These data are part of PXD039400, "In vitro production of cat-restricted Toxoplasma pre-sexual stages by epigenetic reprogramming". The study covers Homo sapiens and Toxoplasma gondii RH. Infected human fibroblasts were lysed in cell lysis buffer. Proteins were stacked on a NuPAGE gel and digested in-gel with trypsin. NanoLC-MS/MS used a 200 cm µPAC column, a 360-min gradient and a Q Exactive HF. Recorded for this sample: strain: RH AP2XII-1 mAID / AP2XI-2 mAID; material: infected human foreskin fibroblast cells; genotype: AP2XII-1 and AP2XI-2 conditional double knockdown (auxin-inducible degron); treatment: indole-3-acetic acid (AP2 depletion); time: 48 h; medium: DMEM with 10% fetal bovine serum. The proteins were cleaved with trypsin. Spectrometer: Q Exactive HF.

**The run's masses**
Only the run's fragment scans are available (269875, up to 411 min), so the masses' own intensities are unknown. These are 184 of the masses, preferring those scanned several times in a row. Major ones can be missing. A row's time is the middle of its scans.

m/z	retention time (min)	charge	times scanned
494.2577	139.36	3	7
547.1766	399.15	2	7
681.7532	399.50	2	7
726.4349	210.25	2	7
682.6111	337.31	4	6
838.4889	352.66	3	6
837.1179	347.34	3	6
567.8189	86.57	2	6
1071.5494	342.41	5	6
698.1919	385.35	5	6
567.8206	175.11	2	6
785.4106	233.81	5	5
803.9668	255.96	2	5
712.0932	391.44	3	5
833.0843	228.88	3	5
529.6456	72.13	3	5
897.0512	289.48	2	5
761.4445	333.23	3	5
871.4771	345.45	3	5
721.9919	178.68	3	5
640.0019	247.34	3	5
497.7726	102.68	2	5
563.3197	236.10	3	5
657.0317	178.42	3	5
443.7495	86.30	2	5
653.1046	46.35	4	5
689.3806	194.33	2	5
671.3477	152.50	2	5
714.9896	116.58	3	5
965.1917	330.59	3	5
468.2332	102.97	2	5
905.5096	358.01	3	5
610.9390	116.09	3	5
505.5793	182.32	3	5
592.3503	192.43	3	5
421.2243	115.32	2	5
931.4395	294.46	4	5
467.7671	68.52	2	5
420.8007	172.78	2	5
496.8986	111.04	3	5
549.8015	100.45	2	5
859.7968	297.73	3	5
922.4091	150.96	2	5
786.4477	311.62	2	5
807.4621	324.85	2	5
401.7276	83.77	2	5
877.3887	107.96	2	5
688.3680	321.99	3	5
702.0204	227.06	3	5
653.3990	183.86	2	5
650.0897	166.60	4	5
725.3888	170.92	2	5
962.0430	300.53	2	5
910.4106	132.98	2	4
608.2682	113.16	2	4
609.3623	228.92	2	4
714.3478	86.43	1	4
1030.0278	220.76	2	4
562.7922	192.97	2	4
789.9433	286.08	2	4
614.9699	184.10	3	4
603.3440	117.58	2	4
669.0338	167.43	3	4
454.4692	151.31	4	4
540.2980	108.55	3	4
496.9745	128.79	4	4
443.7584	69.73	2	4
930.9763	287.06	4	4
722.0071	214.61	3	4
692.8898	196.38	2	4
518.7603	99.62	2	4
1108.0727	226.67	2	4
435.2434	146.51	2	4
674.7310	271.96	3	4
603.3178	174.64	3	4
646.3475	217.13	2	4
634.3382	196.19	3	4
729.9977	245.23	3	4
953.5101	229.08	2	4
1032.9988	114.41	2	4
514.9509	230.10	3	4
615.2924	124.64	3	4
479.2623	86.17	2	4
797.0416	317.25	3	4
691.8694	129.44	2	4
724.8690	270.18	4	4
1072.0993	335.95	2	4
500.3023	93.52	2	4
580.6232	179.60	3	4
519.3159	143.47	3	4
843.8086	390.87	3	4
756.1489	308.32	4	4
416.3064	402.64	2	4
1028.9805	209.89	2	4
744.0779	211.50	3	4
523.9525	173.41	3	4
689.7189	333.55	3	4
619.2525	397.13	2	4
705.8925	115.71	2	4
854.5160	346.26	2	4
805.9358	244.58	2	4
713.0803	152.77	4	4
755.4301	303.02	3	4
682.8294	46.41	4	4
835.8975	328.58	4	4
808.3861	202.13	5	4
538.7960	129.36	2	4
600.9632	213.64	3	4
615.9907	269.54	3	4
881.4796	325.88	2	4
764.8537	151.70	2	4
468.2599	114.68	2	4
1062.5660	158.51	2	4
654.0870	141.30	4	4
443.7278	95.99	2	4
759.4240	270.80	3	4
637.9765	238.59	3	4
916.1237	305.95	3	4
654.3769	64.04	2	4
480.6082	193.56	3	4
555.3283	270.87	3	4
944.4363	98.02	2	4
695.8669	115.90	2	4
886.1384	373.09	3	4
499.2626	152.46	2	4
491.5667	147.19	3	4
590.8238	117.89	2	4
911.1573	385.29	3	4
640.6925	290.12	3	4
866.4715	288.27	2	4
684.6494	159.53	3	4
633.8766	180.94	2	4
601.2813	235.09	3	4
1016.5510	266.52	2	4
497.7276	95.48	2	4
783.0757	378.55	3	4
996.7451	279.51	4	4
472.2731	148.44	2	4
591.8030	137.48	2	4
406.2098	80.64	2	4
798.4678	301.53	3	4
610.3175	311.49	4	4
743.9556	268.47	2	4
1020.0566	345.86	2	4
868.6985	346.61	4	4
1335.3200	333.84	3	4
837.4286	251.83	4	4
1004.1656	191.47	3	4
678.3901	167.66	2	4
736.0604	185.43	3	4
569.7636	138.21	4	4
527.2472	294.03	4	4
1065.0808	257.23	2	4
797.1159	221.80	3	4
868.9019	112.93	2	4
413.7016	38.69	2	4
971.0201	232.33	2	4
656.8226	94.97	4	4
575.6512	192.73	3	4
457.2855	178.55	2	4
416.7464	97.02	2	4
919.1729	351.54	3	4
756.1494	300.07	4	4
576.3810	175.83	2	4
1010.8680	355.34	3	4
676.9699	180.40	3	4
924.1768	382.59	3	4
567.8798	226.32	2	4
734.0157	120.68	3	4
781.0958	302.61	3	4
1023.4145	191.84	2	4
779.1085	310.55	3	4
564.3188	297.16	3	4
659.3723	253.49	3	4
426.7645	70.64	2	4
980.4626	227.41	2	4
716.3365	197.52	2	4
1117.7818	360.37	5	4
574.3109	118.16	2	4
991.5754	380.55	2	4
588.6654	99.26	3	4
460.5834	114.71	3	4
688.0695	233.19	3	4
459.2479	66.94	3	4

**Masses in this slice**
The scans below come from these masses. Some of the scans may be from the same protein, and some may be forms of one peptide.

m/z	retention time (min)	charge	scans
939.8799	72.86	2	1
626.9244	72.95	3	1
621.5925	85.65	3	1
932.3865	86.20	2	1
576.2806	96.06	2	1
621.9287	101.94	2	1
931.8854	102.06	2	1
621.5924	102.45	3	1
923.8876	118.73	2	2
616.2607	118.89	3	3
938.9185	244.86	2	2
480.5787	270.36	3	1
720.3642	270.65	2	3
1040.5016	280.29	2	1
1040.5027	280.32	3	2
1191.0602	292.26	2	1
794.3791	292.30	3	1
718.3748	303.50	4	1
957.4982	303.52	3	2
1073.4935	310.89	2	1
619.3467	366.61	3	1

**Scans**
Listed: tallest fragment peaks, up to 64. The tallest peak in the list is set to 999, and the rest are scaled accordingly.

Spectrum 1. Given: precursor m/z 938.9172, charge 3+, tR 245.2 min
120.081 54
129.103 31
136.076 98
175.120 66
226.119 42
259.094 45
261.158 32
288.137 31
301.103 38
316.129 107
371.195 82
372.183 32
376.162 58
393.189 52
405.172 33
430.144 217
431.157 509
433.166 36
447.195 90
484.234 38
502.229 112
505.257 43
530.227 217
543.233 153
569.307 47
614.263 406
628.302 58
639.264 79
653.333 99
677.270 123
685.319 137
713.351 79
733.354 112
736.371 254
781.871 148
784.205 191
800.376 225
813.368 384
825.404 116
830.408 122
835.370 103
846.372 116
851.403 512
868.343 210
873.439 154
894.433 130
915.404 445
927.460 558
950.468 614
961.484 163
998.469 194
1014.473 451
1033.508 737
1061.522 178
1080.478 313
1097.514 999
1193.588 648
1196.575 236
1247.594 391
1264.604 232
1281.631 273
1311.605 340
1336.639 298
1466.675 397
Possible sequences: no reliable match

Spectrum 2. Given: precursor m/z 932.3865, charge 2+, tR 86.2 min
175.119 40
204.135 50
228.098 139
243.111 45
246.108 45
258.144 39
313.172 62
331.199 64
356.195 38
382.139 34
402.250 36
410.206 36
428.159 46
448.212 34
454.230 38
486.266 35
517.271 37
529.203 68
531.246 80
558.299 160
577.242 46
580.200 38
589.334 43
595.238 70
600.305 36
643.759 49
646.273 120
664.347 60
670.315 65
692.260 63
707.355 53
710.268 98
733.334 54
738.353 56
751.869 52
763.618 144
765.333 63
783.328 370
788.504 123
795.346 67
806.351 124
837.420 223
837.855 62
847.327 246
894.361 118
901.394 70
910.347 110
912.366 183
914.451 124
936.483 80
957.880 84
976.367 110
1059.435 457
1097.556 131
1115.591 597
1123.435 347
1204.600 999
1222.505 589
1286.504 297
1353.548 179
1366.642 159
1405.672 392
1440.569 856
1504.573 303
Possible sequences: {"STGISMYFEHDM(+15.99)EDGK with an M+1 precursor": "firm"}
Source protein: Elongation factor 2, putative (BN1205_043820, B6KID3, Toxoplasma gondii)
Labelled peaks:
175.119 40 (unknown)
204.135 50 (y2)
228.098 139 (b3-H2O)
243.111 45 (unknown)
246.108 45 (b3)
258.144 39 (internal-GIS)
313.172 62 (unknown)
331.199 64 (unknown)
356.195 38 (unknown)
382.139 34 (internal-EHD)
402.250 36 (unknown)
410.206 36 (unknown)
428.159 46 (unknown)
448.212 34 (y4)
454.230 38 (unknown)
486.266 35 (unknown)
517.271 37 (unknown)
529.203 68 (internal-FEHD)
531.246 80 (unknown)
558.299 160 (unknown)
577.242 46 (internal-YFEH)
580.200 38 (unknown)
589.334 43 (unknown)
595.238 70 (y5)
600.305 36 (unknown)
643.759 49 (y10^2)
646.273 120 (y6-CH4SO)
664.347 60 (unknown)
670.315 65 (unknown)
692.260 63 (y6-H2O)
707.355 53 (unknown)
710.268 98 (y6)
733.334 54 (unknown)
738.353 56 (unknown)
751.869 52 (unknown)
763.618 144 (unknown)
765.333 63 (unknown)
783.328 370 (y7-CH4SO)
788.504 123 (unknown)
795.346 67 (unknown)
806.351 124 (unknown)
837.420 223 (unknown)
837.855 62 (y14^2)
847.327 246 (y7)
894.361 118 (unknown)
901.394 70 (unknown)
910.347 110 (unknown)
912.366 183 (y8-CH4SO)
914.451 124 (unknown)
936.483 80 (unknown)
957.880 84 (unknown)
976.367 110 (y8)
1059.435 457 (y9-CH4SO)
1097.556 131 (unknown)
1115.591 597 (unknown)
1123.435 347 (y9)
1204.600 999 (unknown)
1222.505 589 (y10-CH4SO)
1286.504 297 (y10)
1353.548 179 (y11-CH4SO)
1366.642 159 (unknown)
1405.672 392 (unknown)
1440.569 856 (y12-CH4SO)
1504.573 303 (y12)

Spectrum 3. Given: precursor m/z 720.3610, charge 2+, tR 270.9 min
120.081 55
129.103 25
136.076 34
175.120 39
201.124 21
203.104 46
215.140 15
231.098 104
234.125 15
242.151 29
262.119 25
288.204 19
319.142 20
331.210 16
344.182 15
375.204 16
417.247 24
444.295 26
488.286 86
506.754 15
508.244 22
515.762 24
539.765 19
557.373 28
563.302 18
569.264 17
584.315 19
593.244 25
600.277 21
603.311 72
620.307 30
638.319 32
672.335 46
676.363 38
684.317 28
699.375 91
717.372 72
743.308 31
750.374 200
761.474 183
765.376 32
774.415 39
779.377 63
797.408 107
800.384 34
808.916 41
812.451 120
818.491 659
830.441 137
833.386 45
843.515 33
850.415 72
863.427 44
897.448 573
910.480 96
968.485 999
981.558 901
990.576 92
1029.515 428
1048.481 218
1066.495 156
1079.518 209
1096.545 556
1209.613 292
Possible sequences: {"TEIQAFFDALER": "firm"}
Source protein: Peptidase domain-containin Ubiquilin-4 (BN1205_095700, A0A125YU42, Toxoplasma gondii)
Labelled peaks:
120.081 55 (F immonium)
129.103 25 (unknown)
136.076 34 (unknown)
175.120 39 (y1)
201.124 21 (unknown)
203.104 46 (a2)
215.140 15 (unknown)
231.098 104 (b2)
234.125 15 (unknown)
242.151 29 (internal-IQ)
262.119 25 (unknown)
288.204 19 (unknown)
319.142 20 (unknown)
331.210 16 (unknown)
344.182 15 (b3)
375.204 16 (unknown)
417.247 24 (y3)
444.295 26 (unknown)
488.286 86 (y4)
506.754 15 (unknown)
508.244 22 (unknown)
515.762 24 (unknown)
539.765 19 (y9-H2O^2)
557.373 28 (unknown)
563.302 18 (unknown)
569.264 17 (unknown)
584.315 19 (unknown)
593.244 25 (unknown)
600.277 21 (unknown)
603.311 72 (y5)
620.307 30 (unknown)
638.319 32 (unknown)
672.335 46 (b6-H2O)
676.363 38 (unknown)
684.317 28 (unknown)
699.375 91 (unknown)
717.372 72 (unknown)
743.308 31 (unknown)
750.374 200 (y6)
761.474 183 (unknown)
765.376 32 (unknown)
774.415 39 (unknown)
779.377 63 (unknown)
797.408 107 (unknown)
800.384 34 (unknown)
808.916 41 (unknown)
812.451 120 (unknown)
818.491 659 (unknown)
830.441 137 (unknown)
833.386 45 (unknown)
843.515 33 (unknown)
850.415 72 (unknown)
863.427 44 (unknown)
897.448 573 (y7)
910.480 96 (unknown)
968.485 999 (y8)
981.558 901 (unknown)
990.576 92 (unknown)
1029.515 428 (unknown)
1048.481 218 (unknown)
1066.495 156 (unknown)
1079.518 209 (y9-NH3)
1096.545 556 (y9)
1209.613 292 (unknown)

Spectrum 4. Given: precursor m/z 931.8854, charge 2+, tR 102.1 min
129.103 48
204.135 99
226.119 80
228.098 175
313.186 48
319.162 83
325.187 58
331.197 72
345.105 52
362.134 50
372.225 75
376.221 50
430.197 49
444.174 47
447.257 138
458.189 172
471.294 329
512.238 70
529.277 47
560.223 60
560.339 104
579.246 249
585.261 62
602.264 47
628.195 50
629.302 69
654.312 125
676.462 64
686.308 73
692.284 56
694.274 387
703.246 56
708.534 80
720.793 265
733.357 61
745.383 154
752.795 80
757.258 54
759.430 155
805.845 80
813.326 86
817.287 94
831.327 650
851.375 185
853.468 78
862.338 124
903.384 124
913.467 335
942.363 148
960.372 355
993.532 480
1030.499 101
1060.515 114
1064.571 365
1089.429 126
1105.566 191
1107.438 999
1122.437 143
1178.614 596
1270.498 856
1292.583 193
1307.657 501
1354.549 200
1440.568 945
Possible sequences: {"STGISM(+15.99)YFEHDMEDGK": "firm"}
Source protein: Elongation factor 2, putative (BN1205_043820, B6KID3, Toxoplasma gondii)
Labelled peaks:
129.103 48 (y1-H2O)
204.135 99 (y2)
226.119 80 (unknown)
228.098 175 (b3-H2O)
313.186 48 (unknown)
319.162 83 (y3)
325.187 58 (unknown)
331.197 72 (unknown)
345.105 52 (unknown)
362.134 50 (unknown)
372.225 75 (unknown)
376.221 50 (unknown)
430.197 49 (y4-H2O)
444.174 47 (unknown)
447.257 138 (unknown)
458.189 172 (unknown)
471.294 329 (unknown)
512.238 70 (unknown)
529.277 47 (unknown)
560.223 60 (unknown)
560.339 104 (unknown)
579.246 249 (y5)
585.261 62 (b10^2)
602.264 47 (unknown)
628.195 50 (unknown)
629.302 69 (unknown)
654.312 125 (unknown)
676.462 64 (unknown)
686.308 73 (unknown)
692.284 56 (unknown)
694.274 387 (y6)
703.246 56 (unknown)
708.534 80 (unknown)
720.793 265 (y12-CH4SO^2)
733.357 61 (unknown)
745.383 154 (unknown)
752.795 80 (y12^2)
757.258 54 (unknown)
759.430 155 (unknown)
805.845 80 (unknown)
813.326 86 (y7-H2O)
817.287 94 (unknown)
831.327 650 (y7)
851.375 185 (unknown)
853.468 78 (unknown)
862.338 124 (unknown)
903.384 124 (b8)
913.467 335 (unknown)
942.363 148 (y8-H2O)
960.372 355 (y8)
993.532 480 (unknown)
1030.499 101 (unknown)
1060.515 114 (unknown)
1064.571 365 (unknown)
1089.429 126 (y9-H2O)
1105.566 191 (unknown)
1107.438 999 (y9)
1122.437 143 (unknown)
1178.614 596 (unknown)
1270.498 856 (y10)
1292.583 193 (unknown)
1307.657 501 (unknown)
1354.549 200 (unknown)
1440.568 945 (y12-CH4SO)

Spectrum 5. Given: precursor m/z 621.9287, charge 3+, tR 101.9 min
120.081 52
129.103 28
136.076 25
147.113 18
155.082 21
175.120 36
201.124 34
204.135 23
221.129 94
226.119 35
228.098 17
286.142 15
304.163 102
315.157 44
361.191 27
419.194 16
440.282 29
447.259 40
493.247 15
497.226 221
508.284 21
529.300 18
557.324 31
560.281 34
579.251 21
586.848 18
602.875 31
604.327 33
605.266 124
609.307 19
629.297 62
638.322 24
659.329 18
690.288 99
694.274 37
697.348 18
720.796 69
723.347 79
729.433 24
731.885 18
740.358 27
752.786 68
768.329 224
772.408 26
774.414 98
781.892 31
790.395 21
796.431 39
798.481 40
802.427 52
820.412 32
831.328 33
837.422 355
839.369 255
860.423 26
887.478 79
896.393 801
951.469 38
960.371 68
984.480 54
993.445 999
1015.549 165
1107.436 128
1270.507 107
Possible sequences: {"STGISM(+15.99)YFEHDMEDGK with an M+1 precursor": "good"}
Source protein: Elongation factor 2, putative (BN1205_043820, B6KID3, Toxoplasma gondii)
Labelled peaks:
120.081 52 (F immonium)
129.103 28 (y1-H2O)
136.076 25 (Y immonium)
147.113 18 (y1)
155.082 21 (unknown)
175.120 36 (unknown)
201.124 34 (unknown)
204.135 23 (y2)
221.129 94 (unknown)
226.119 35 (unknown)
228.098 17 (b3-H2O)
286.142 15 (unknown)
304.163 102 (unknown)
315.157 44 (unknown)
361.191 27 (unknown)
419.194 16 (unknown)
440.282 29 (unknown)
447.259 40 (unknown)
493.247 15 (unknown)
497.226 221 (unknown)
508.284 21 (unknown)
529.300 18 (unknown)
557.324 31 (unknown)
560.281 34 (unknown)
579.251 21 (y5)
586.848 18 (unknown)
602.875 31 (unknown)
604.327 33 (unknown)
605.266 124 (unknown)
609.307 19 (unknown)
629.297 62 (unknown)
638.322 24 (unknown)
659.329 18 (unknown)
690.288 99 (unknown)
694.274 37 (y6)
697.348 18 (unknown)
720.796 69 (y12-CH4SO^2)
723.347 79 (unknown)
729.433 24 (unknown)
731.885 18 (unknown)
740.358 27 (unknown)
752.786 68 (y12^2)
768.329 224 (unknown)
772.408 26 (unknown)
774.414 98 (unknown)
781.892 31 (unknown)
790.395 21 (unknown)
796.431 39 (unknown)
798.481 40 (unknown)
802.427 52 (unknown)
820.412 32 (unknown)
831.328 33 (y7)
837.422 355 (unknown)
839.369 255 (unknown)
860.423 26 (unknown)
887.478 79 (unknown)
896.393 801 (unknown)
951.469 38 (unknown)
960.371 68 (y8)
984.480 54 (unknown)
993.445 999 (unknown)
1015.549 165 (unknown)
1107.436 128 (y9)
1270.507 107 (y10)

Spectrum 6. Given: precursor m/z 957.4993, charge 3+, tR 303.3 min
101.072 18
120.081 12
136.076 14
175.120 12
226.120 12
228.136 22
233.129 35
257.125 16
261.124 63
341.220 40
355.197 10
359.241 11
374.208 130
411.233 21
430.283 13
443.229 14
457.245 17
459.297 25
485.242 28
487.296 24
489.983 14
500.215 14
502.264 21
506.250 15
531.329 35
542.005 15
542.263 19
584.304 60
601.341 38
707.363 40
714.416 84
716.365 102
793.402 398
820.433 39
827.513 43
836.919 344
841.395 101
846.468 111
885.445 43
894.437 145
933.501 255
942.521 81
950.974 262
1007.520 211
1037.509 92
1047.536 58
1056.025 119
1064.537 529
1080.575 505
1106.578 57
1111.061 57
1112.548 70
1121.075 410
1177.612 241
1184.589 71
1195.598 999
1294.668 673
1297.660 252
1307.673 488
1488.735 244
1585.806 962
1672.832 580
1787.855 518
Possible sequences: {"GAQPYLINLIDSPGHVDFSSEVTAALR": "firm"}
Source protein: Elongation factor 2, putative (BN1205_043820, B6KID3, Toxoplasma gondii)
Labelled peaks:
101.072 18 (a2)
120.081 12 (F immonium)
136.076 14 (Y immonium)
175.120 12 (y1)
226.120 12 (internal-QP)
228.136 22 (internal-IN)
233.129 35 (internal-PY-CO)
257.125 16 (b3)
261.124 63 (internal-PY)
341.220 40 (internal-LIN)
355.197 10 (unknown)
359.241 11 (y3)
374.208 130 (internal-PYL)
411.233 21 (unknown)
430.283 13 (y4)
443.229 14 (unknown)
457.245 17 (unknown)
459.297 25 (unknown)
485.242 28 (unknown)
487.296 24 (unknown)
489.983 14 (unknown)
500.215 14 (b5-NH3)
502.264 21 (internal-QPYL)
506.250 15 (unknown)
531.329 35 (y5)
542.005 15 (unknown)
542.263 19 (unknown)
584.304 60 (unknown)
601.341 38 (unknown)
707.363 40 (y13-H2O^2)
714.416 84 (internal-PYLINL)
716.365 102 (y13^2)
793.402 398 (y15^2)
820.433 39 (unknown)
827.513 43 (unknown)
836.919 344 (y16^2)
841.395 101 (unknown)
846.468 111 (y8)
885.445 43 (unknown)
894.437 145 (y17^2)
933.501 255 (y9)
942.521 81 (unknown)
950.974 262 (y18^2)
1007.520 211 (y19^2)
1037.509 92 (unknown)
1047.536 58 (unknown)
1056.025 119 (y20-NH3^2)
1064.537 529 (y20^2)
1080.575 505 (y10)
1106.578 57 (unknown)
1111.061 57 (unknown)
1112.548 70 (b21-NH3^2)
1121.075 410 (y21^2)
1177.612 241 (y22^2)
1184.589 71 (unknown)
1195.598 999 (y11)
1294.668 673 (y12)
1297.660 252 (unknown)
1307.673 488 (y24^2)
1488.735 244 (y14)
1585.806 962 (y15)
1672.832 580 (y16)
1787.855 518 (y17)

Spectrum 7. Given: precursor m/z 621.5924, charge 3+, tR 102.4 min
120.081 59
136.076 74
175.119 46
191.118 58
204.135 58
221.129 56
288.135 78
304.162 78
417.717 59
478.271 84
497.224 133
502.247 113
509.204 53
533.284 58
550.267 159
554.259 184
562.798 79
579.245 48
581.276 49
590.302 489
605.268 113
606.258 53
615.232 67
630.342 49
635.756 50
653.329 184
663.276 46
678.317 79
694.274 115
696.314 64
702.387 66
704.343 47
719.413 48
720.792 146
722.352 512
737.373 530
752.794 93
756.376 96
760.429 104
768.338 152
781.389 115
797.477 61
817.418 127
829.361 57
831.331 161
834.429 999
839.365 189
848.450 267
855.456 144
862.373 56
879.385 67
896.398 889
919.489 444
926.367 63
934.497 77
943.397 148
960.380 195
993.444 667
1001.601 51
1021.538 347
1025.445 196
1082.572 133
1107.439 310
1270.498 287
Same neutral mass as scan 4, in a different charge state and at about the same time. Recurring here: that scan's y2, y5, y6, y7, y8, y9, y10 and y12^2.
Possible sequences: {"STGISM(+15.99)YFEHDMEDGK": "good"}
Source protein: Elongation factor 2, putative (BN1205_043820, B6KID3, Toxoplasma gondii)
Labelled peaks:
120.081 59 (F immonium)
136.076 74 (Y immonium)
175.119 46 (unknown)
191.118 58 (unknown)
204.135 58 (y2)
221.129 56 (unknown)
288.135 78 (unknown)
304.162 78 (unknown)
417.717 59 (unknown)
478.271 84 (unknown)
497.224 133 (unknown)
502.247 113 (unknown)
509.204 53 (unknown)
533.284 58 (unknown)
550.267 159 (unknown)
554.259 184 (unknown)
562.798 79 (unknown)
579.245 48 (y5)
581.276 49 (unknown)
590.302 489 (unknown)
605.268 113 (unknown)
606.258 53 (unknown)
615.232 67 (unknown)
630.342 49 (unknown)
635.756 50 (y10^2)
653.329 184 (unknown)
663.276 46 (unknown)
678.317 79 (unknown)
694.274 115 (y6)
696.314 64 (unknown)
702.387 66 (unknown)
704.343 47 (unknown)
719.413 48 (unknown)
720.792 146 (y12-CH4SO^2)
722.352 512 (unknown)
737.373 530 (unknown)
752.794 93 (y12^2)
756.376 96 (unknown)
760.429 104 (unknown)
768.338 152 (unknown)
781.389 115 (unknown)
797.477 61 (unknown)
817.418 127 (unknown)
829.361 57 (unknown)
831.331 161 (y7)
834.429 999 (unknown)
839.365 189 (unknown)
848.450 267 (unknown)
855.456 144 (unknown)
862.373 56 (unknown)
879.385 67 (unknown)
896.398 889 (unknown)
919.489 444 (unknown)
926.367 63 (unknown)
934.497 77 (unknown)
943.397 148 (unknown)
960.380 195 (y8)
993.444 667 (unknown)
1001.601 51 (unknown)
1021.538 347 (unknown)
1025.445 196 (unknown)
1082.572 133 (unknown)
1107.439 310 (y9)
1270.498 287 (y10)
Probably co-isolated: SLSHEVQDEPFGWTAR, charge 3, m/z 620.30; its peaks: 175.12 = y1; 533.28 = y4; 554.26 = b5; 590.30 = y5; 653.33 = b6; 737.37 = y6; 781.39 = b7; 834.43 = y7

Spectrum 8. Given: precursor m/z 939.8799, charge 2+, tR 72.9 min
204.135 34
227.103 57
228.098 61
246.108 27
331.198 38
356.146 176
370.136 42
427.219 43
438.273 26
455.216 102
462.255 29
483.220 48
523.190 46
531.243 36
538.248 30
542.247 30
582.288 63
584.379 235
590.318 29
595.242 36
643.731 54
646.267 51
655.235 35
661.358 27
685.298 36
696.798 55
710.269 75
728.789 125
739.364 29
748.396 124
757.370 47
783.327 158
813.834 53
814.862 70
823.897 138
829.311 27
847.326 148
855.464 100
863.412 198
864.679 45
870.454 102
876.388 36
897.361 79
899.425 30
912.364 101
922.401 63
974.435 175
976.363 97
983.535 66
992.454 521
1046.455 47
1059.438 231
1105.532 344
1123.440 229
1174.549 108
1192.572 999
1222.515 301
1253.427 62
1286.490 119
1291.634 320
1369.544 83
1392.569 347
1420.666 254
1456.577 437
Compared with scan 4, this peptide measures about 15.99 Da heavier. Shared peaks include that scan's y2. Shifted by that mass: that scan's y5 to 595.24, y6 to 710.27, y7 to 847.33, y8 to 976.36, y9 to 1123.44.
Possible sequences: {"STGISM(+15.99)YFEHDM(+15.99)EDGK": "good"}
Source protein: Elongation factor 2, putative (BN1205_043820, B6KID3, Toxoplasma gondii)
Labelled peaks:
204.135 34 (y2)
227.103 57 (unknown)
228.098 61 (b3-H2O)
246.108 27 (b3)
331.198 38 (unknown)
356.146 176 (unknown)
370.136 42 (unknown)
427.219 43 (unknown)
438.273 26 (unknown)
455.216 102 (unknown)
462.255 29 (unknown)
483.220 48 (unknown)
523.190 46 (unknown)
531.243 36 (y5-CH4SO)
538.248 30 (unknown)
542.247 30 (unknown)
582.288 63 (unknown)
584.379 235 (unknown)
590.318 29 (unknown)
595.242 36 (y5)
643.731 54 (unknown)
646.267 51 (y6-CH4SO)
655.235 35 (unknown)
661.358 27 (unknown)
685.298 36 (unknown)
696.798 55 (unknown)
710.269 75 (y6)
728.789 125 (unknown)
739.364 29 (unknown)
748.396 124 (unknown)
757.370 47 (unknown)
783.327 158 (y7-CH4SO)
813.834 53 (unknown)
814.862 70 (unknown)
823.897 138 (unknown)
829.311 27 (y7-H2O)
847.326 148 (y7)
855.464 100 (unknown)
863.412 198 (unknown)
864.679 45 (unknown)
870.454 102 (unknown)
876.388 36 (unknown)
897.361 79 (unknown)
899.425 30 (unknown)
912.364 101 (unknown)
922.401 63 (unknown)
974.435 175 (unknown)
976.363 97 (y8)
983.535 66 (unknown)
992.454 521 (unknown)
1046.455 47 (unknown)
1059.438 231 (y9-CH4SO)
1105.532 344 (unknown)
1123.440 229 (y9)
1174.549 108 (unknown)
1192.572 999 (unknown)
1222.515 301 (unknown)
1253.427 62 (unknown)
1286.490 119 (y10)
1291.634 320 (unknown)
1369.544 83 (y11-CH4SO)
1392.569 347 (unknown)
1420.666 254 (unknown)
1456.577 437 (y12-CH4SO)
Probably co-isolated: TEPEEVSIEDSAQSDLK, charge 2, m/z 938.94; its peaks: 462.26 = y4; 590.32 = y5; 863.41 = y8; 992.45 = y9; 1105.53 = y10; 1192.57 = y11; 1291.63 = y12

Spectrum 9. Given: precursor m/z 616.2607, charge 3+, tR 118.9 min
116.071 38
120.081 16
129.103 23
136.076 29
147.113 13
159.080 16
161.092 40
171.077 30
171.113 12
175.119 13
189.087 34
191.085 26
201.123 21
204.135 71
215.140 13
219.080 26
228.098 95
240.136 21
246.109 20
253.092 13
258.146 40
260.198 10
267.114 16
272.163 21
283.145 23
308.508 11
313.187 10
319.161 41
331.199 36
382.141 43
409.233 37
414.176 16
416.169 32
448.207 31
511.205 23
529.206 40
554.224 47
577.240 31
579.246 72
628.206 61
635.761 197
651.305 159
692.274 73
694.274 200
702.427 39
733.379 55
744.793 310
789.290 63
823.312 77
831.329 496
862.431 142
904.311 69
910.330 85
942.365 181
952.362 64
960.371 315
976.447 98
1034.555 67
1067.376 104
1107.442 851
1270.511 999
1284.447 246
Against scan 7, this peptide measures about 16.00 Da lighter. The peaks in common include that scan's y2, y5, y6, y7, y8, y9, y10 and y10^2. Moved by the same mass, divided by the ion's charge: that scan's y12^2 to 744.79.
Possible sequences: {"STGISMYFEHDMEDGK": "firm"}
Source protein: Elongation factor 2, putative (BN1205_043820, B6KID3, Toxoplasma gondii)
Labelled peaks:
116.071 38 (unknown)
120.081 16 (F immonium)
129.103 23 (y1-H2O)
136.076 29 (Y immonium)
147.113 13 (y1)
159.080 16 (unknown)
161.092 40 (a2)
171.077 30 (b2-H2O)
171.113 12 (internal-GI)
175.119 13 (unknown)
189.087 34 (b2)
191.085 26 (internal-SM-CO)
201.123 21 (internal-IS)
204.135 71 (y2)
215.140 13 (unknown)
219.080 26 (internal-SM)
228.098 95 (b3-H2O)
240.136 21 (internal-GIS-H2O)
246.109 20 (b3)
253.092 13 (internal-HD)
258.146 40 (internal-GIS)
260.198 10 (unknown)
267.114 16 (unknown)
272.163 21 (internal-TGI)
283.145 23 (unknown)
308.508 11 (unknown)
313.187 10 (unknown)
319.161 41 (y3)
331.199 36 (unknown)
382.141 43 (internal-SMY)
409.233 37 (unknown)
414.176 16 (internal-FEH)
416.169 32 (y7^2)
448.207 31 (y4)
511.205 23 (unknown)
529.206 40 (internal-FEHD)
554.224 47 (y9^2)
577.240 31 (internal-YFEH)
579.246 72 (y5)
628.206 61 (unknown)
635.761 197 (y10^2)
651.305 159 (unknown)
692.274 73 (y11-H2O^2)
694.274 200 (y6)
702.427 39 (unknown)
733.379 55 (unknown)
744.793 310 (y12^2)
789.290 63 (unknown)
823.312 77 (unknown)
831.329 496 (y7)
862.431 142 (unknown)
904.311 69 (unknown)
910.330 85 (unknown)
942.365 181 (y8-H2O)
952.362 64 (unknown)
960.371 315 (y8)
976.447 98 (unknown)
1034.555 67 (unknown)
1067.376 104 (unknown)
1107.442 851 (y9)
1270.511 999 (y10)
1284.447 246 (unknown)

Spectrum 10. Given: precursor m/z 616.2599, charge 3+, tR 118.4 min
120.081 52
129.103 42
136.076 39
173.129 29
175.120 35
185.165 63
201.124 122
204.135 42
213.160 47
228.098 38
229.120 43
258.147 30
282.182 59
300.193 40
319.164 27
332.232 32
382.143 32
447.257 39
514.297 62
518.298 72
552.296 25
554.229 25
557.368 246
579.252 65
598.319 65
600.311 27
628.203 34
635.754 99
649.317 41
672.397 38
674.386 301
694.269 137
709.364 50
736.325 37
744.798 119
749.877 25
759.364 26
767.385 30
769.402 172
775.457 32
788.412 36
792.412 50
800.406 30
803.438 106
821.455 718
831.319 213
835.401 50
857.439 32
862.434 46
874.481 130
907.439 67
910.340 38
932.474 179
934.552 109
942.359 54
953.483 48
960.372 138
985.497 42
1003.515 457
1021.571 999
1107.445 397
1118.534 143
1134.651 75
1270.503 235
Same precursor as scan 9. The peaks in common include that scan's y6, y7, y8, y9, y9^2, y10, y10^2 and y12^2.
Possible sequences: {"STGISMYFEHDMEDGK": "firm"}
Source protein: Elongation factor 2, putative (BN1205_043820, B6KID3, Toxoplasma gondii)
Labelled peaks:
120.081 52 (F immonium)
129.103 42 (y1-H2O)
136.076 39 (Y immonium)
173.129 29 (unknown)
175.120 35 (unknown)
185.165 63 (unknown)
201.124 122 (unknown)
204.135 42 (y2)
213.160 47 (unknown)
228.098 38 (b3-H2O)
229.120 43 (unknown)
258.147 30 (internal-GIS)
282.182 59 (unknown)
300.193 40 (unknown)
319.164 27 (y3)
332.232 32 (unknown)
382.143 32 (internal-SMY)
447.257 39 (unknown)
514.297 62 (unknown)
518.298 72 (unknown)
552.296 25 (unknown)
554.229 25 (y9^2)
557.368 246 (unknown)
579.252 65 (y5)
598.319 65 (unknown)
600.311 27 (unknown)
628.203 34 (unknown)
635.754 99 (y10^2)
649.317 41 (unknown)
672.397 38 (unknown)
674.386 301 (unknown)
694.269 137 (y6)
709.364 50 (unknown)
736.325 37 (unknown)
744.798 119 (y12^2)
749.877 25 (unknown)
759.364 26 (unknown)
767.385 30 (unknown)
769.402 172 (unknown)
775.457 32 (unknown)
788.412 36 (unknown)
792.412 50 (unknown)
800.406 30 (unknown)
803.438 106 (unknown)
821.455 718 (unknown)
831.319 213 (y7)
835.401 50 (unknown)
857.439 32 (unknown)
862.434 46 (unknown)
874.481 130 (unknown)
907.439 67 (unknown)
910.340 38 (unknown)
932.474 179 (unknown)
934.552 109 (unknown)
942.359 54 (y8-H2O)
953.483 48 (unknown)
960.372 138 (y8)
985.497 42 (unknown)
1003.515 457 (unknown)
1021.571 999 (unknown)
1107.445 397 (y9)
1118.534 143 (unknown)
1134.651 75 (unknown)
1270.503 235 (y10)

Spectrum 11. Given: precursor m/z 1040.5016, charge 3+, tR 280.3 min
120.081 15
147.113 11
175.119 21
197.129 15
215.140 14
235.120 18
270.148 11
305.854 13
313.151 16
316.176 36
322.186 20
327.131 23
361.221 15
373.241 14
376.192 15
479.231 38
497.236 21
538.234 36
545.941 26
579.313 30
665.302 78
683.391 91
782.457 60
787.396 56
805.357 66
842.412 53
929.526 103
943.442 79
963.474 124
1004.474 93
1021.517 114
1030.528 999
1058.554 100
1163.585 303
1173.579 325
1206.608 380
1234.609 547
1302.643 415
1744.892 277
Possible sequences: {"GGEPLGARPGAAEAPGGDANAEDEFVFTLFR with an M+1 precursor": "tentative", "GGEPLGARPGAAEAPGGDAN(+0.98)AEDEFVFTLFR": "tentative"}
A deamidated peptide is hard to tell from a heavier isotope of the unmodified one.
Source protein: Peptidase domain-containin Ubiquilin-4 (BN1205_095700, A0A125YU42, Toxoplasma gondii)
Labelled peaks (top candidate):
120.081 15 (F immonium)
147.113 11 (unknown)
175.119 21 (y1)
197.129 15 (internal-TL-H2O)
215.140 14 (internal-TL)
235.120 18 (unknown)
270.148 11 (unknown)
305.854 13 (unknown)
313.151 16 (unknown)
316.176 36 (unknown)
322.186 20 (y2)
327.131 23 (internal-PGGD)
361.221 15 (unknown)
373.241 14 (unknown)
376.192 15 (unknown)
479.231 38 (unknown)
497.236 21 (internal-PGAAEA)
538.234 36 (unknown)
545.941 26 (unknown)
579.313 30 (unknown)
665.302 78 (unknown)
683.391 91 (y5)
782.457 60 (y6)
787.396 56 (unknown)
805.357 66 (unknown)
842.412 53 (unknown)
929.526 103 (y7)
943.442 79 (unknown)
963.474 124 (unknown)
1004.474 93 (unknown)
1021.517 114 (unknown)
1030.528 999 (unknown)
1058.554 100 (y8)
1163.585 303 (b13)
1173.579 325 (y9)
1206.608 380 (unknown)
1234.609 547 (b14)
1302.643 415 (y10)
1744.892 277 (unknown)

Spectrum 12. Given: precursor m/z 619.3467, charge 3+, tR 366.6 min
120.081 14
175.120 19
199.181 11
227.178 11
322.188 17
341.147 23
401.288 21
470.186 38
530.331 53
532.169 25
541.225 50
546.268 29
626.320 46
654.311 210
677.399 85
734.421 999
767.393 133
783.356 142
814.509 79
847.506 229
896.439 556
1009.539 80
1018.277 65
Possible sequences: {"IPGGEEALELLGFELLR": "firm"}
Source protein: Peptidase domain-containin Ubiquilin-4 (BN1205_095700, A0A125YU42, Toxoplasma gondii)
Labelled peaks:
120.081 14 (F immonium)
175.120 19 (y1)
199.181 11 (internal-LL-CO)
227.178 11 (internal-LL)
322.188 17 (unknown)
341.147 23 (internal-PGGE)
401.288 21 (y3)
470.186 38 (internal-PGGEE)
530.331 53 (y4)
532.169 25 (unknown)
541.225 50 (internal-PGGEEA)
546.268 29 (unknown)
626.320 46 (a7)
654.311 210 (b7)
677.399 85 (y5)
734.421 999 (y6)
767.393 133 (b8)
783.356 142 (unknown)
814.509 79 (unknown)
847.506 229 (y7)
896.439 556 (b9)
1009.539 80 (unknown)
1018.277 65 (unknown)

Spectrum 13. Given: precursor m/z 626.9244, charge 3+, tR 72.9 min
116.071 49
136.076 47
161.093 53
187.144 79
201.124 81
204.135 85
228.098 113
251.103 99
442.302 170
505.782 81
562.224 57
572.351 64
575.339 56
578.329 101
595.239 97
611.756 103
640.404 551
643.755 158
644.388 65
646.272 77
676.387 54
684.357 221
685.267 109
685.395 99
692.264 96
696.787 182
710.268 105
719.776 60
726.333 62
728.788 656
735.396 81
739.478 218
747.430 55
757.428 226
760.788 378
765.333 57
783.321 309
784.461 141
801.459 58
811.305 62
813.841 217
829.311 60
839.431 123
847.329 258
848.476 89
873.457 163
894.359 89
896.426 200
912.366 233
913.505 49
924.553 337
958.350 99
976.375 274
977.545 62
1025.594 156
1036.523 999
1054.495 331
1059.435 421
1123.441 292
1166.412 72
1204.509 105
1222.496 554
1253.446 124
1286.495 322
The same neutral mass as scan 8, in a different charge state and at about the same time. Shared peaks include scan 8's y2, y5, y6, y7, y8, y9 and y10.
Possible sequences: {"STGISM(+15.99)YFEHDM(+15.99)EDGK": "firm"}
Source protein: Elongation factor 2, putative (BN1205_043820, B6KID3, Toxoplasma gondii)
Labelled peaks:
116.071 49 (unknown)
136.076 47 (Y immonium)
161.093 53 (a2)
187.144 79 (unknown)
201.124 81 (unknown)
204.135 85 (y2)
228.098 113 (b3-H2O)
251.103 99 (unknown)
442.302 170 (unknown)
505.782 81 (unknown)
562.224 57 (y9^2)
572.351 64 (unknown)
575.339 56 (unknown)
578.329 101 (unknown)
595.239 97 (y5)
611.756 103 (y10-CH4SO^2)
640.404 551 (unknown)
643.755 158 (y10^2)
644.388 65 (unknown)
646.272 77 (y6-CH4SO)
676.387 54 (unknown)
684.357 221 (unknown)
685.267 109 (unknown)
685.395 99 (unknown)
692.264 96 (y6-H2O)
696.787 182 (unknown)
710.268 105 (y6)
719.776 60 (unknown)
726.333 62 (unknown)
728.788 656 (y12-CH4SO^2)
735.396 81 (unknown)
739.478 218 (unknown)
747.430 55 (unknown)
757.428 226 (unknown)
760.788 378 (y12^2)
765.333 57 (unknown)
783.321 309 (unknown)
784.461 141 (unknown)
801.459 58 (unknown)
811.305 62 (unknown)
813.841 217 (unknown)
829.311 60 (y7-H2O)
839.431 123 (unknown)
847.329 258 (y7)
848.476 89 (unknown)
873.457 163 (unknown)
894.359 89 (unknown)
896.426 200 (unknown)
912.366 233 (y8-CH4SO)
913.505 49 (unknown)
924.553 337 (unknown)
958.350 99 (unknown)
976.375 274 (y8)
977.545 62 (unknown)
1025.594 156 (unknown)
1036.523 999 (unknown)
1054.495 331 (unknown)
1059.435 421 (y9-CH4SO)
1123.441 292 (y9)
1166.412 72 (unknown)
1204.509 105 (unknown)
1222.496 554 (unknown)
1253.446 124 (unknown)
1286.495 322 (y10)

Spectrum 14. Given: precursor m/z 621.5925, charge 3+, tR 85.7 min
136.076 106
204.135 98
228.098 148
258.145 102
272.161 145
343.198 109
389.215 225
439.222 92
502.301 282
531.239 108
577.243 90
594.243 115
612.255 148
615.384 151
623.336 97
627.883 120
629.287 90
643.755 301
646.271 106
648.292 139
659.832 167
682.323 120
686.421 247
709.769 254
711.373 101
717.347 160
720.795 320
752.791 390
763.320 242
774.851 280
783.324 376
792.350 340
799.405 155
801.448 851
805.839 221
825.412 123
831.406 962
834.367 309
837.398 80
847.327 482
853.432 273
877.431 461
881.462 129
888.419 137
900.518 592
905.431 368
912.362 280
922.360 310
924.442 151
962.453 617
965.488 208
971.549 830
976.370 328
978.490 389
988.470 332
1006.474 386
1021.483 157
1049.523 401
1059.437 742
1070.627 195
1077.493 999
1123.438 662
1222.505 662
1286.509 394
Compared with scan 8, this peptide measures about 15.99 Da lighter. Recurring here: that scan's y2, y7, y8, y9 and y10.
Possible sequences: {"STGISMYFEHDM(+15.99)EDGK": "good"}
Source protein: Elongation factor 2, putative (BN1205_043820, B6KID3, Toxoplasma gondii)
Labelled peaks:
136.076 106 (Y immonium)
204.135 98 (y2)
228.098 148 (b3-H2O)
258.145 102 (unknown)
272.161 145 (unknown)
343.198 109 (unknown)
389.215 225 (unknown)
439.222 92 (unknown)
502.301 282 (unknown)
531.239 108 (y5-CH4SO)
577.243 90 (unknown)
594.243 115 (unknown)
612.255 148 (unknown)
615.384 151 (unknown)
623.336 97 (unknown)
627.883 120 (unknown)
629.287 90 (unknown)
643.755 301 (y10^2)
646.271 106 (y6-CH4SO)
648.292 139 (unknown)
659.832 167 (unknown)
682.323 120 (unknown)
686.421 247 (unknown)
709.769 254 (unknown)
711.373 101 (unknown)
717.347 160 (unknown)
720.795 320 (y12-CH4SO^2)
752.791 390 (y12^2)
763.320 242 (unknown)
774.851 280 (unknown)
783.324 376 (y7-CH4SO)
792.350 340 (unknown)
799.405 155 (unknown)
801.448 851 (unknown)
805.839 221 (unknown)
825.412 123 (unknown)
831.406 962 (unknown)
834.367 309 (unknown)
837.398 80 (unknown)
847.327 482 (y7)
853.432 273 (unknown)
877.431 461 (unknown)
881.462 129 (unknown)
888.419 137 (unknown)
900.518 592 (unknown)
905.431 368 (unknown)
912.362 280 (unknown)
922.360 310 (unknown)
924.442 151 (unknown)
962.453 617 (unknown)
965.488 208 (unknown)
971.549 830 (unknown)
976.370 328 (y8)
978.490 389 (unknown)
988.470 332 (unknown)
1006.474 386 (unknown)
1021.483 157 (unknown)
1049.523 401 (unknown)
1059.437 742 (y9-CH4SO)
1070.627 195 (unknown)
1077.493 999 (unknown)
1123.438 662 (y9)
1222.505 662 (y10-CH4SO)
1286.509 394 (y10)

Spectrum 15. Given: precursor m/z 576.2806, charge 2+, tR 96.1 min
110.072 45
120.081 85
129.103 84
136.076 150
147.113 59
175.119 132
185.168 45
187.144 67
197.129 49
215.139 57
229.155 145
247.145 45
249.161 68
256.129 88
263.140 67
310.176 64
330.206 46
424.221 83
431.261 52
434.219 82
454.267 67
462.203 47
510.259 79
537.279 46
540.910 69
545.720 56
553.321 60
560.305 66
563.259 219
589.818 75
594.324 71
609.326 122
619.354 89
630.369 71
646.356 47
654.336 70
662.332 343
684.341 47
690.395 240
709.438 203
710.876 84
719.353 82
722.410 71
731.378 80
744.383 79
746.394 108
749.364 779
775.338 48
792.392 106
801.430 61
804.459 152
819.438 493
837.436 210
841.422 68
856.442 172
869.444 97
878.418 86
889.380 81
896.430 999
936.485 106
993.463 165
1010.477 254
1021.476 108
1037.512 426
Possible sequences: {"(+42.01)-VNFSVEQMR": "firm"}
Source protein: Elongation factor 2, putative (BN1205_043820, B6KID3, Toxoplasma gondii)
Labelled peaks:
110.072 45 (unknown)
120.081 85 (F immonium)
129.103 84 (unknown)
136.076 150 (unknown)
147.113 59 (unknown)
175.119 132 (y1)
185.168 45 (unknown)
187.144 67 (unknown)
197.129 49 (unknown)
215.139 57 (unknown)
229.155 145 (unknown)
247.145 45 (unknown)
249.161 68 (unknown)
256.129 88 (b2)
263.140 67 (unknown)
310.176 64 (unknown)
330.206 46 (unknown)
424.221 83 (unknown)
431.261 52 (unknown)
434.219 82 (y3)
454.267 67 (unknown)
462.203 47 (unknown)
510.259 79 (unknown)
537.279 46 (unknown)
540.910 69 (unknown)
545.720 56 (unknown)
553.321 60 (unknown)
560.305 66 (unknown)
563.259 219 (y4)
589.818 75 (unknown)
594.324 71 (unknown)
609.326 122 (unknown)
619.354 89 (unknown)
630.369 71 (unknown)
646.356 47 (unknown)
654.336 70 (unknown)
662.332 343 (y5)
684.341 47 (unknown)
690.395 240 (unknown)
709.438 203 (unknown)
710.876 84 (unknown)
719.353 82 (unknown)
722.410 71 (unknown)
731.378 80 (unknown)
744.383 79 (unknown)
746.394 108 (unknown)
749.364 779 (y6)
775.338 48 (unknown)
792.392 106 (unknown)
801.430 61 (unknown)
804.459 152 (unknown)
819.438 493 (unknown)
837.436 210 (unknown)
841.422 68 (unknown)
856.442 172 (unknown)
869.444 97 (unknown)
878.418 86 (y7-H2O)
889.380 81 (unknown)
896.430 999 (y7)
936.485 106 (unknown)
993.463 165 (unknown)
1010.477 254 (y8)
1021.476 108 (unknown)
1037.512 426 (unknown)

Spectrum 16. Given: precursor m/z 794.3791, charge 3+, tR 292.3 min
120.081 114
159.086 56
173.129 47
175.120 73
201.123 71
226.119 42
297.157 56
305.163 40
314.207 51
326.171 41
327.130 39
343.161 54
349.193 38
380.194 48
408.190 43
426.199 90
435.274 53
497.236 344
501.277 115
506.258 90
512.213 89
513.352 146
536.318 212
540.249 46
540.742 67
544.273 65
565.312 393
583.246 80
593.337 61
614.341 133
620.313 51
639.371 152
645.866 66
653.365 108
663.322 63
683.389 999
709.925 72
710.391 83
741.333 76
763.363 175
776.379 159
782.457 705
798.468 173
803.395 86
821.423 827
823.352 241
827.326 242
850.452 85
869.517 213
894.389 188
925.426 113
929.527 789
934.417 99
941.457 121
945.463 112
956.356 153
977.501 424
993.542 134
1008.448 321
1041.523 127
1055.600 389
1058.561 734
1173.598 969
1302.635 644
Possible sequences: {"PGAAEAPGGDANAEDEFVFTLFR": "firm"}
Source protein: Peptidase domain-containin Ubiquilin-4 (BN1205_095700, A0A125YU42, Toxoplasma gondii)
Labelled peaks:
120.081 114 (F immonium)
159.086 56 (unknown)
173.129 47 (unknown)
175.120 73 (y1)
201.123 71 (unknown)
226.119 42 (b3)
297.157 56 (b4)
305.163 40 (y2-NH3)
314.207 51 (unknown)
326.171 41 (unknown)
327.130 39 (internal-PGGD)
343.161 54 (internal-AAEA)
349.193 38 (unknown)
380.194 48 (unknown)
408.190 43 (b5-H2O)
426.199 90 (b5)
435.274 53 (y3)
497.236 344 (b6)
501.277 115 (unknown)
506.258 90 (unknown)
512.213 89 (internal-PGGDAN)
513.352 146 (unknown)
536.318 212 (y4)
540.249 46 (unknown)
540.742 67 (unknown)
544.273 65 (unknown)
565.312 393 (unknown)
583.246 80 (unknown)
593.337 61 (unknown)
614.341 133 (unknown)
620.313 51 (unknown)
639.371 152 (unknown)
645.866 66 (unknown)
653.365 108 (unknown)
663.322 63 (unknown)
683.389 999 (y5)
709.925 72 (unknown)
710.391 83 (unknown)
741.333 76 (unknown)
763.363 175 (unknown)
776.379 159 (unknown)
782.457 705 (y6)
798.468 173 (unknown)
803.395 86 (unknown)
821.423 827 (unknown)
823.352 241 (b10)
827.326 242 (unknown)
850.452 85 (unknown)
869.517 213 (unknown)
894.389 188 (b11)
925.426 113 (unknown)
929.527 789 (y7)
934.417 99 (unknown)
941.457 121 (unknown)
945.463 112 (unknown)
956.356 153 (unknown)
977.501 424 (unknown)
993.542 134 (unknown)
1008.448 321 (b12)
1041.523 127 (unknown)
1055.600 389 (unknown)
1058.561 734 (y8)
1173.598 969 (y9)
1302.635 644 (y10)

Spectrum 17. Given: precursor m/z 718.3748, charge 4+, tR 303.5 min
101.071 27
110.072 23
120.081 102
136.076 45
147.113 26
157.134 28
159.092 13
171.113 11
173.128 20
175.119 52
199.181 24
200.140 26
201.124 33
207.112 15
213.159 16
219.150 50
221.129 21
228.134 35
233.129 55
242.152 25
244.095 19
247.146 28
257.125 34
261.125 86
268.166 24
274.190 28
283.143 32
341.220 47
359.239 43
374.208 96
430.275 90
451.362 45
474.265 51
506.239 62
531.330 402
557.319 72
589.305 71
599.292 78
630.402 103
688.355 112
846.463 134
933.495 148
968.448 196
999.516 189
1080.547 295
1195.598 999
Same neutral mass as scan 6, in a different charge state and at about the same time. Shared peaks include that scan's b3, y1, y3, y4, y5, y8, y9 and y11.
Possible sequences: {"GAQPYLINLIDSPGHVDFSSEVTAALR": "good"}
Source protein: Elongation factor 2, putative (BN1205_043820, B6KID3, Toxoplasma gondii)
Labelled peaks:
101.071 27 (a2)
110.072 23 (H immonium)
120.081 102 (F immonium)
136.076 45 (Y immonium)
147.113 26 (unknown)
157.134 28 (unknown)
159.092 13 (unknown)
171.113 11 (unknown)
173.128 20 (internal-VT-CO)
175.119 52 (y1)
199.181 24 (unknown)
200.140 26 (internal-IN-CO)
201.124 33 (internal-VT)
207.112 15 (unknown)
213.159 16 (unknown)
219.150 50 (unknown)
221.129 21 (unknown)
228.134 35 (internal-IN)
233.129 55 (internal-PY-CO)
242.152 25 (unknown)
244.095 19 (unknown)
247.146 28 (unknown)
257.125 34 (b3)
261.125 86 (internal-PY)
268.166 24 (unknown)
274.190 28 (unknown)
283.143 32 (unknown)
341.220 47 (internal-LIN)
359.239 43 (y3)
374.208 96 (internal-PYL)
430.275 90 (y4)
451.362 45 (unknown)
474.265 51 (unknown)
506.239 62 (internal-PGHVD)
531.330 402 (y5)
557.319 72 (unknown)
589.305 71 (y11-H2O^2)
599.292 78 (unknown)
630.402 103 (y6)
688.355 112 (unknown)
846.463 134 (y8)
933.495 148 (y9)
968.448 196 (unknown)
999.516 189 (unknown)
1080.547 295 (y10)
1195.598 999 (y11)

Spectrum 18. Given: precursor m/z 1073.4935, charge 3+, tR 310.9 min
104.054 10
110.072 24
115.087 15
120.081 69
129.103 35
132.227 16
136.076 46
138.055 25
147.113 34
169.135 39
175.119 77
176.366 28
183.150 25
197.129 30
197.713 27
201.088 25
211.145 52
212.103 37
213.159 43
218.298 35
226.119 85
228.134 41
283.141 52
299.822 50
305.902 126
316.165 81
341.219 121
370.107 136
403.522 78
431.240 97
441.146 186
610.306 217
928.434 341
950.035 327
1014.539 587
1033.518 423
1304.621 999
Possible sequences: no reliable match

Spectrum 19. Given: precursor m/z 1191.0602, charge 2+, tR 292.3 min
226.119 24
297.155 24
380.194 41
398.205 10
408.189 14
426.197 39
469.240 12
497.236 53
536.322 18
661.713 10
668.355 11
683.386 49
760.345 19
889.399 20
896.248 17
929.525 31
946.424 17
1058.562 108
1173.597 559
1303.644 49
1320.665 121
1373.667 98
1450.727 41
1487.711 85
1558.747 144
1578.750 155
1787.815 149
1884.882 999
The same neutral mass as scan 16, at another charge and at about the same time. The peaks in common include that scan's b4, b5, b6, y4, y5, y7, y8 and y9.
Possible sequences: {"PGAAEAPGGDANAEDEFVFTLFR": "firm"}
Source protein: Peptidase domain-containin Ubiquilin-4 (BN1205_095700, A0A125YU42, Toxoplasma gondii)
Labelled peaks:
226.119 24 (b3)
297.155 24 (b4)
380.194 41 (unknown)
398.205 10 (a5)
408.189 14 (b5-H2O)
426.197 39 (b5)
469.240 12 (a6)
497.236 53 (b6)
536.322 18 (y4)
661.713 10 (unknown)
668.355 11 (unknown)
683.386 49 (y5)
760.345 19 (unknown)
889.399 20 (unknown)
896.248 17 (unknown)
929.525 31 (y7)
946.424 17 (unknown)
1058.562 108 (y8)
1173.597 559 (y9)
1303.644 49 (unknown)
1320.665 121 (unknown)
1373.667 98 (y11)
1450.727 41 (unknown)
1487.711 85 (y12)
1558.747 144 (y13)
1578.750 155 (unknown)
1787.815 149 (y16)
1884.882 999 (y17)

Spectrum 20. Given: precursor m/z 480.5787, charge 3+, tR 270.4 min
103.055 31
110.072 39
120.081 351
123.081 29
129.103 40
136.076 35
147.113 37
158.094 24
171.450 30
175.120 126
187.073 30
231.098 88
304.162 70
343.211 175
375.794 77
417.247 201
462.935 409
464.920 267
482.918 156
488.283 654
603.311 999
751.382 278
The same neutral mass as scan 3, at another charge. Shared peaks include that scan's b2, y1, y3, y4 and y5.
Possible sequences: {"TEIQAFFDALER": "firm"}
Source protein: Peptidase domain-containin Ubiquilin-4 (BN1205_095700, A0A125YU42, Toxoplasma gondii)
Labelled peaks:
103.055 31 (unknown)
110.072 39 (unknown)
120.081 351 (F immonium)
123.081 29 (unknown)
129.103 40 (unknown)
136.076 35 (unknown)
147.113 37 (unknown)
158.094 24 (y1-NH3)
171.450 30 (unknown)
175.120 126 (y1)
187.073 30 (internal-DA)
231.098 88 (b2)
304.162 70 (y2)
343.211 175 (unknown)
375.794 77 (unknown)
417.247 201 (y3)
462.935 409 (unknown)
464.920 267 (unknown)
482.918 156 (unknown)
488.283 654 (y4)
603.311 999 (y5)
751.382 278 (unknown)

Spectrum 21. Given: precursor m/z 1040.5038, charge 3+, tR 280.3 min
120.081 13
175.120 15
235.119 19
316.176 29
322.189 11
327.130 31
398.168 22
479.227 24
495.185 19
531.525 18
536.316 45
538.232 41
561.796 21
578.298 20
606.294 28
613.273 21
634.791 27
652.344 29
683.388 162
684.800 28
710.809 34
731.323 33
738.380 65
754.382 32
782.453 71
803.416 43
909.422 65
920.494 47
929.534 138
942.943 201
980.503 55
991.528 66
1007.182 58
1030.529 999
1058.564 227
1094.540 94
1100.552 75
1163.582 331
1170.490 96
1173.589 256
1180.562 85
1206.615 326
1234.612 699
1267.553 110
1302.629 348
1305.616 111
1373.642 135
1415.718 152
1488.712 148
Possible sequences: {"GGEPLGARPGAAEAPGGDANAEDEFVFTLFR with an M+1 precursor": "good"}
Source protein: Peptidase domain-containin Ubiquilin-4 (BN1205_095700, A0A125YU42, Toxoplasma gondii)
Labelled peaks:
120.081 13 (F immonium)
175.120 15 (y1)
235.119 19 (unknown)
316.176 29 (unknown)
322.189 11 (y2)
327.130 31 (internal-PGGD)
398.168 22 (internal-PGGDA)
479.227 24 (unknown)
495.185 19 (unknown)
531.525 18 (unknown)
536.316 45 (y4)
538.232 41 (unknown)
561.796 21 (unknown)
578.298 20 (y9-H2O^2)
606.294 28 (unknown)
613.273 21 (unknown)
634.791 27 (unknown)
652.344 29 (unknown)
683.388 162 (y5)
684.800 28 (unknown)
710.809 34 (unknown)
731.323 33 (unknown)
738.380 65 (b8)
754.382 32 (unknown)
782.453 71 (y6)
803.416 43 (unknown)
909.422 65 (unknown)
920.494 47 (unknown)
929.534 138 (y7)
942.943 201 (y17^2)
980.503 55 (unknown)
991.528 66 (unknown)
1007.182 58 (unknown)
1030.529 999 (unknown)
1058.564 227 (y8)
1094.540 94 (unknown)
1100.552 75 (unknown)
1163.582 331 (b13)
1170.490 96 (unknown)
1173.589 256 (y9)
1180.562 85 (unknown)
1206.615 326 (a14)
1234.612 699 (b14)
1267.553 110 (unknown)
1302.629 348 (y10)
1305.616 111 (unknown)
1373.642 135 (unknown)
1415.718 152 (unknown)
1488.712 148 (unknown)

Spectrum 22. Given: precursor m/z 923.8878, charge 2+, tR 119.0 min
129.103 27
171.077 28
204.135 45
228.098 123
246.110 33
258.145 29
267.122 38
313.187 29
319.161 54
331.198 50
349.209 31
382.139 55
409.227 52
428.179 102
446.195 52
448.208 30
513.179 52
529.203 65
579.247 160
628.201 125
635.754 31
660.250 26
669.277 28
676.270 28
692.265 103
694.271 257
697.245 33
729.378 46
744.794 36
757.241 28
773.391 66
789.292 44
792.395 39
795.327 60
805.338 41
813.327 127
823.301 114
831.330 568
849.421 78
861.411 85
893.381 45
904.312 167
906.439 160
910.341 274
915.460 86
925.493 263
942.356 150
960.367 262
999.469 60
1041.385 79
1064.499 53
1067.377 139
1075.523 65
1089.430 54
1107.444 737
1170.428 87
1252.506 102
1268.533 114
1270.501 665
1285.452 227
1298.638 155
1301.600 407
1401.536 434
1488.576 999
The same neutral mass as scan 9, in a different charge state and at about the same time. Shared peaks include scan 9's y5, y6, y7, y8, y9, y10, y10^2 and y12^2.
Possible sequences: {"STGISMYFEHDMEDGK": "firm"}
Source protein: Elongation factor 2, putative (BN1205_043820, B6KID3, Toxoplasma gondii)
Labelled peaks:
129.103 27 (y1-H2O)
171.077 28 (b2-H2O)
204.135 45 (y2)
228.098 123 (b3-H2O)
246.110 33 (b3)
258.145 29 (internal-GIS)
267.122 38 (unknown)
313.187 29 (unknown)
319.161 54 (y3)
331.198 50 (unknown)
349.209 31 (unknown)
382.139 55 (unknown)
409.227 52 (unknown)
428.179 102 (unknown)
446.195 52 (unknown)
448.208 30 (y4)
513.179 52 (internal-EHDM)
529.203 65 (internal-FEHD)
579.247 160 (y5)
628.201 125 (unknown)
635.754 31 (y10^2)
660.250 26 (unknown)
669.277 28 (unknown)
676.270 28 (y6-H2O)
692.265 103 (y11-H2O^2)
694.271 257 (y6)
697.245 33 (unknown)
729.378 46 (unknown)
744.794 36 (y12^2)
757.241 28 (unknown)
773.391 66 (unknown)
789.292 44 (unknown)
792.395 39 (unknown)
795.327 60 (unknown)
805.338 41 (unknown)
813.327 127 (y7-H2O)
823.301 114 (unknown)
831.330 568 (y7)
849.421 78 (unknown)
861.411 85 (unknown)
893.381 45 (unknown)
904.312 167 (unknown)
906.439 160 (unknown)
910.341 274 (unknown)
915.460 86 (unknown)
925.493 263 (unknown)
942.356 150 (y8-H2O)
960.367 262 (y8)
999.469 60 (unknown)
1041.385 79 (unknown)
1064.499 53 (unknown)
1067.377 139 (unknown)
1075.523 65 (unknown)
1089.430 54 (y9-H2O)
1107.444 737 (y9)
1170.428 87 (unknown)
1252.506 102 (y10-H2O)
1268.533 114 (b11)
1270.501 665 (y10)
1285.452 227 (unknown)
1298.638 155 (unknown)
1301.600 407 (unknown)
1401.536 434 (y11)
1488.576 999 (y12)

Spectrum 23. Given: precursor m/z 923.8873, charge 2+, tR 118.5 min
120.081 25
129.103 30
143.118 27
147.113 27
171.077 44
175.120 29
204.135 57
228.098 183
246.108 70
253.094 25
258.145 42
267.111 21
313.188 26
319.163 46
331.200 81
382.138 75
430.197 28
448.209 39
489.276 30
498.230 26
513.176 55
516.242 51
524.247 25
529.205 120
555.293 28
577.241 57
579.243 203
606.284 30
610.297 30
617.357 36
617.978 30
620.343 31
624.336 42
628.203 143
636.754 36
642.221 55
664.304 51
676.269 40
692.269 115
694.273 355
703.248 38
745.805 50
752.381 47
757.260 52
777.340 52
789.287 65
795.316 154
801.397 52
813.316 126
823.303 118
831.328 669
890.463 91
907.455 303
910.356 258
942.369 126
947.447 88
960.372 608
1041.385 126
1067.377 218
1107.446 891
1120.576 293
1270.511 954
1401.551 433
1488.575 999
Same neutral mass as scan 9, in a different charge state and at about the same time. The peaks in common include that scan's y3, y4, y5, y6, y7, y8, y9 and y10.
Possible sequences: {"STGISMYFEHDMEDGK": "firm"}
Source protein: Elongation factor 2, putative (BN1205_043820, B6KID3, Toxoplasma gondii)
Labelled peaks:
120.081 25 (F immonium)
129.103 30 (y1-H2O)
143.118 27 (unknown)
147.113 27 (y1)
171.077 44 (b2-H2O)
175.120 29 (unknown)
204.135 57 (y2)
228.098 183 (b3-H2O)
246.108 70 (b3)
253.094 25 (internal-HD)
258.145 42 (internal-GIS)
267.111 21 (internal-EH)
313.188 26 (unknown)
319.163 46 (y3)
331.200 81 (unknown)
382.138 75 (internal-EHD)
430.197 28 (y4-H2O)
448.209 39 (y4)
489.276 30 (unknown)
498.230 26 (unknown)
513.176 55 (internal-EHDM)
516.242 51 (unknown)
524.247 25 (unknown)
529.205 120 (internal-FEHD)
555.293 28 (unknown)
577.241 57 (internal-YFEH)
579.243 203 (y5)
606.284 30 (unknown)
610.297 30 (unknown)
617.357 36 (unknown)
617.978 30 (unknown)
620.343 31 (unknown)
624.336 42 (unknown)
628.203 143 (unknown)
636.754 36 (unknown)
642.221 55 (unknown)
664.304 51 (unknown)
676.269 40 (y6-H2O)
692.269 115 (y11-H2O^2)
694.273 355 (y6)
703.248 38 (unknown)
745.805 50 (unknown)
752.381 47 (unknown)
757.260 52 (unknown)
777.340 52 (unknown)
789.287 65 (unknown)
795.316 154 (unknown)
801.397 52 (unknown)
813.316 126 (y7-H2O)
823.303 118 (unknown)
831.328 669 (y7)
890.463 91 (unknown)
907.455 303 (unknown)
910.356 258 (unknown)
942.369 126 (y8-H2O)
947.447 88 (unknown)
960.372 608 (y8)
1041.385 126 (unknown)
1067.377 218 (unknown)
1107.446 891 (y9)
1120.576 293 (unknown)
1270.511 954 (y10)
1401.551 433 (y11)
1488.575 999 (y12)

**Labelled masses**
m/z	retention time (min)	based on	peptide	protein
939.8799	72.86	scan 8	STGISM(+15.99)YFEHDM(+15.99)EDGK	Elongation factor 2, putative (B6KID3)
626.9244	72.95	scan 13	STGISM(+15.99)YFEHDM(+15.99)EDGK	Elongation factor 2, putative (B6KID3)
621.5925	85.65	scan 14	STGISMYFEHDM(+15.99)EDGK	Elongation factor 2, putative (B6KID3)
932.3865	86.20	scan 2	STGISMYFEHDM(+15.99)EDGK with an M+1 precursor	Elongation factor 2, putative (B6KID3)
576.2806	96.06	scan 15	(+42.01)-VNFSVEQMR	Elongation factor 2, putative (B6KID3)
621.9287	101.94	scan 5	STGISM(+15.99)YFEHDMEDGK with an M+1 precursor	Elongation factor 2, putative (B6KID3)
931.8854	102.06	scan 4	STGISM(+15.99)YFEHDMEDGK	Elongation factor 2, putative (B6KID3)
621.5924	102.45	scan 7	STGISM(+15.99)YFEHDMEDGK	Elongation factor 2, putative (B6KID3)
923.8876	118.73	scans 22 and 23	STGISMYFEHDMEDGK	Elongation factor 2, putative (B6KID3)
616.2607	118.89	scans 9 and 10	STGISMYFEHDMEDGK	Elongation factor 2, putative (B6KID3)
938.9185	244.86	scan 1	no label	-
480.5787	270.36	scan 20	TEIQAFFDALER	Peptidase domain-containin Ubiquilin-4 (A0A125YU42)
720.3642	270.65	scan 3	TEIQAFFDALER	Peptidase domain-containin Ubiquilin-4 (A0A125YU42)
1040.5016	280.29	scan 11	GGEPLGARPGAAEAPGGDANAEDEFVFTLFR with an M+1 precursor (uncertain)	Peptidase domain-containin Ubiquilin-4 (A0A125YU42)
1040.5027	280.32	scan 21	GGEPLGARPGAAEAPGGDANAEDEFVFTLFR with an M+1 precursor	Peptidase domain-containin Ubiquilin-4 (A0A125YU42)
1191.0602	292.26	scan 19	PGAAEAPGGDANAEDEFVFTLFR	Peptidase domain-containin Ubiquilin-4 (A0A125YU42)
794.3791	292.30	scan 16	PGAAEAPGGDANAEDEFVFTLFR	Peptidase domain-containin Ubiquilin-4 (A0A125YU42)
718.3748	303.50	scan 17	GAQPYLINLIDSPGHVDFSSEVTAALR	Elongation factor 2, putative (B6KID3)
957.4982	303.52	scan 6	GAQPYLINLIDSPGHVDFSSEVTAALR	Elongation factor 2, putative (B6KID3)
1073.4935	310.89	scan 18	no label	-
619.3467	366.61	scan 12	IPGGEEALELLGFELLR	Peptidase domain-containin Ubiquilin-4 (A0A125YU42)

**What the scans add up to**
- Scans 2, 4, 5, 6, 7, 8, 9, 10, 13, 14, 15, 17, 22 and 23: 3 peptides of Elongation factor 2, putative (BN1205_043820, B6KID3, Toxoplasma gondii). These scans cover residues 2-10 and 72-114 of its 832 residues.
- Scans 3, 11, 12, 16, 19, 20 and 21: 4 peptides of Peptidase domain-containin Ubiquilin-4 (BN1205_095700, A0A125YU42, Toxoplasma gondii). These scans cover residues 271-318 and 335-346 of its 417 residues.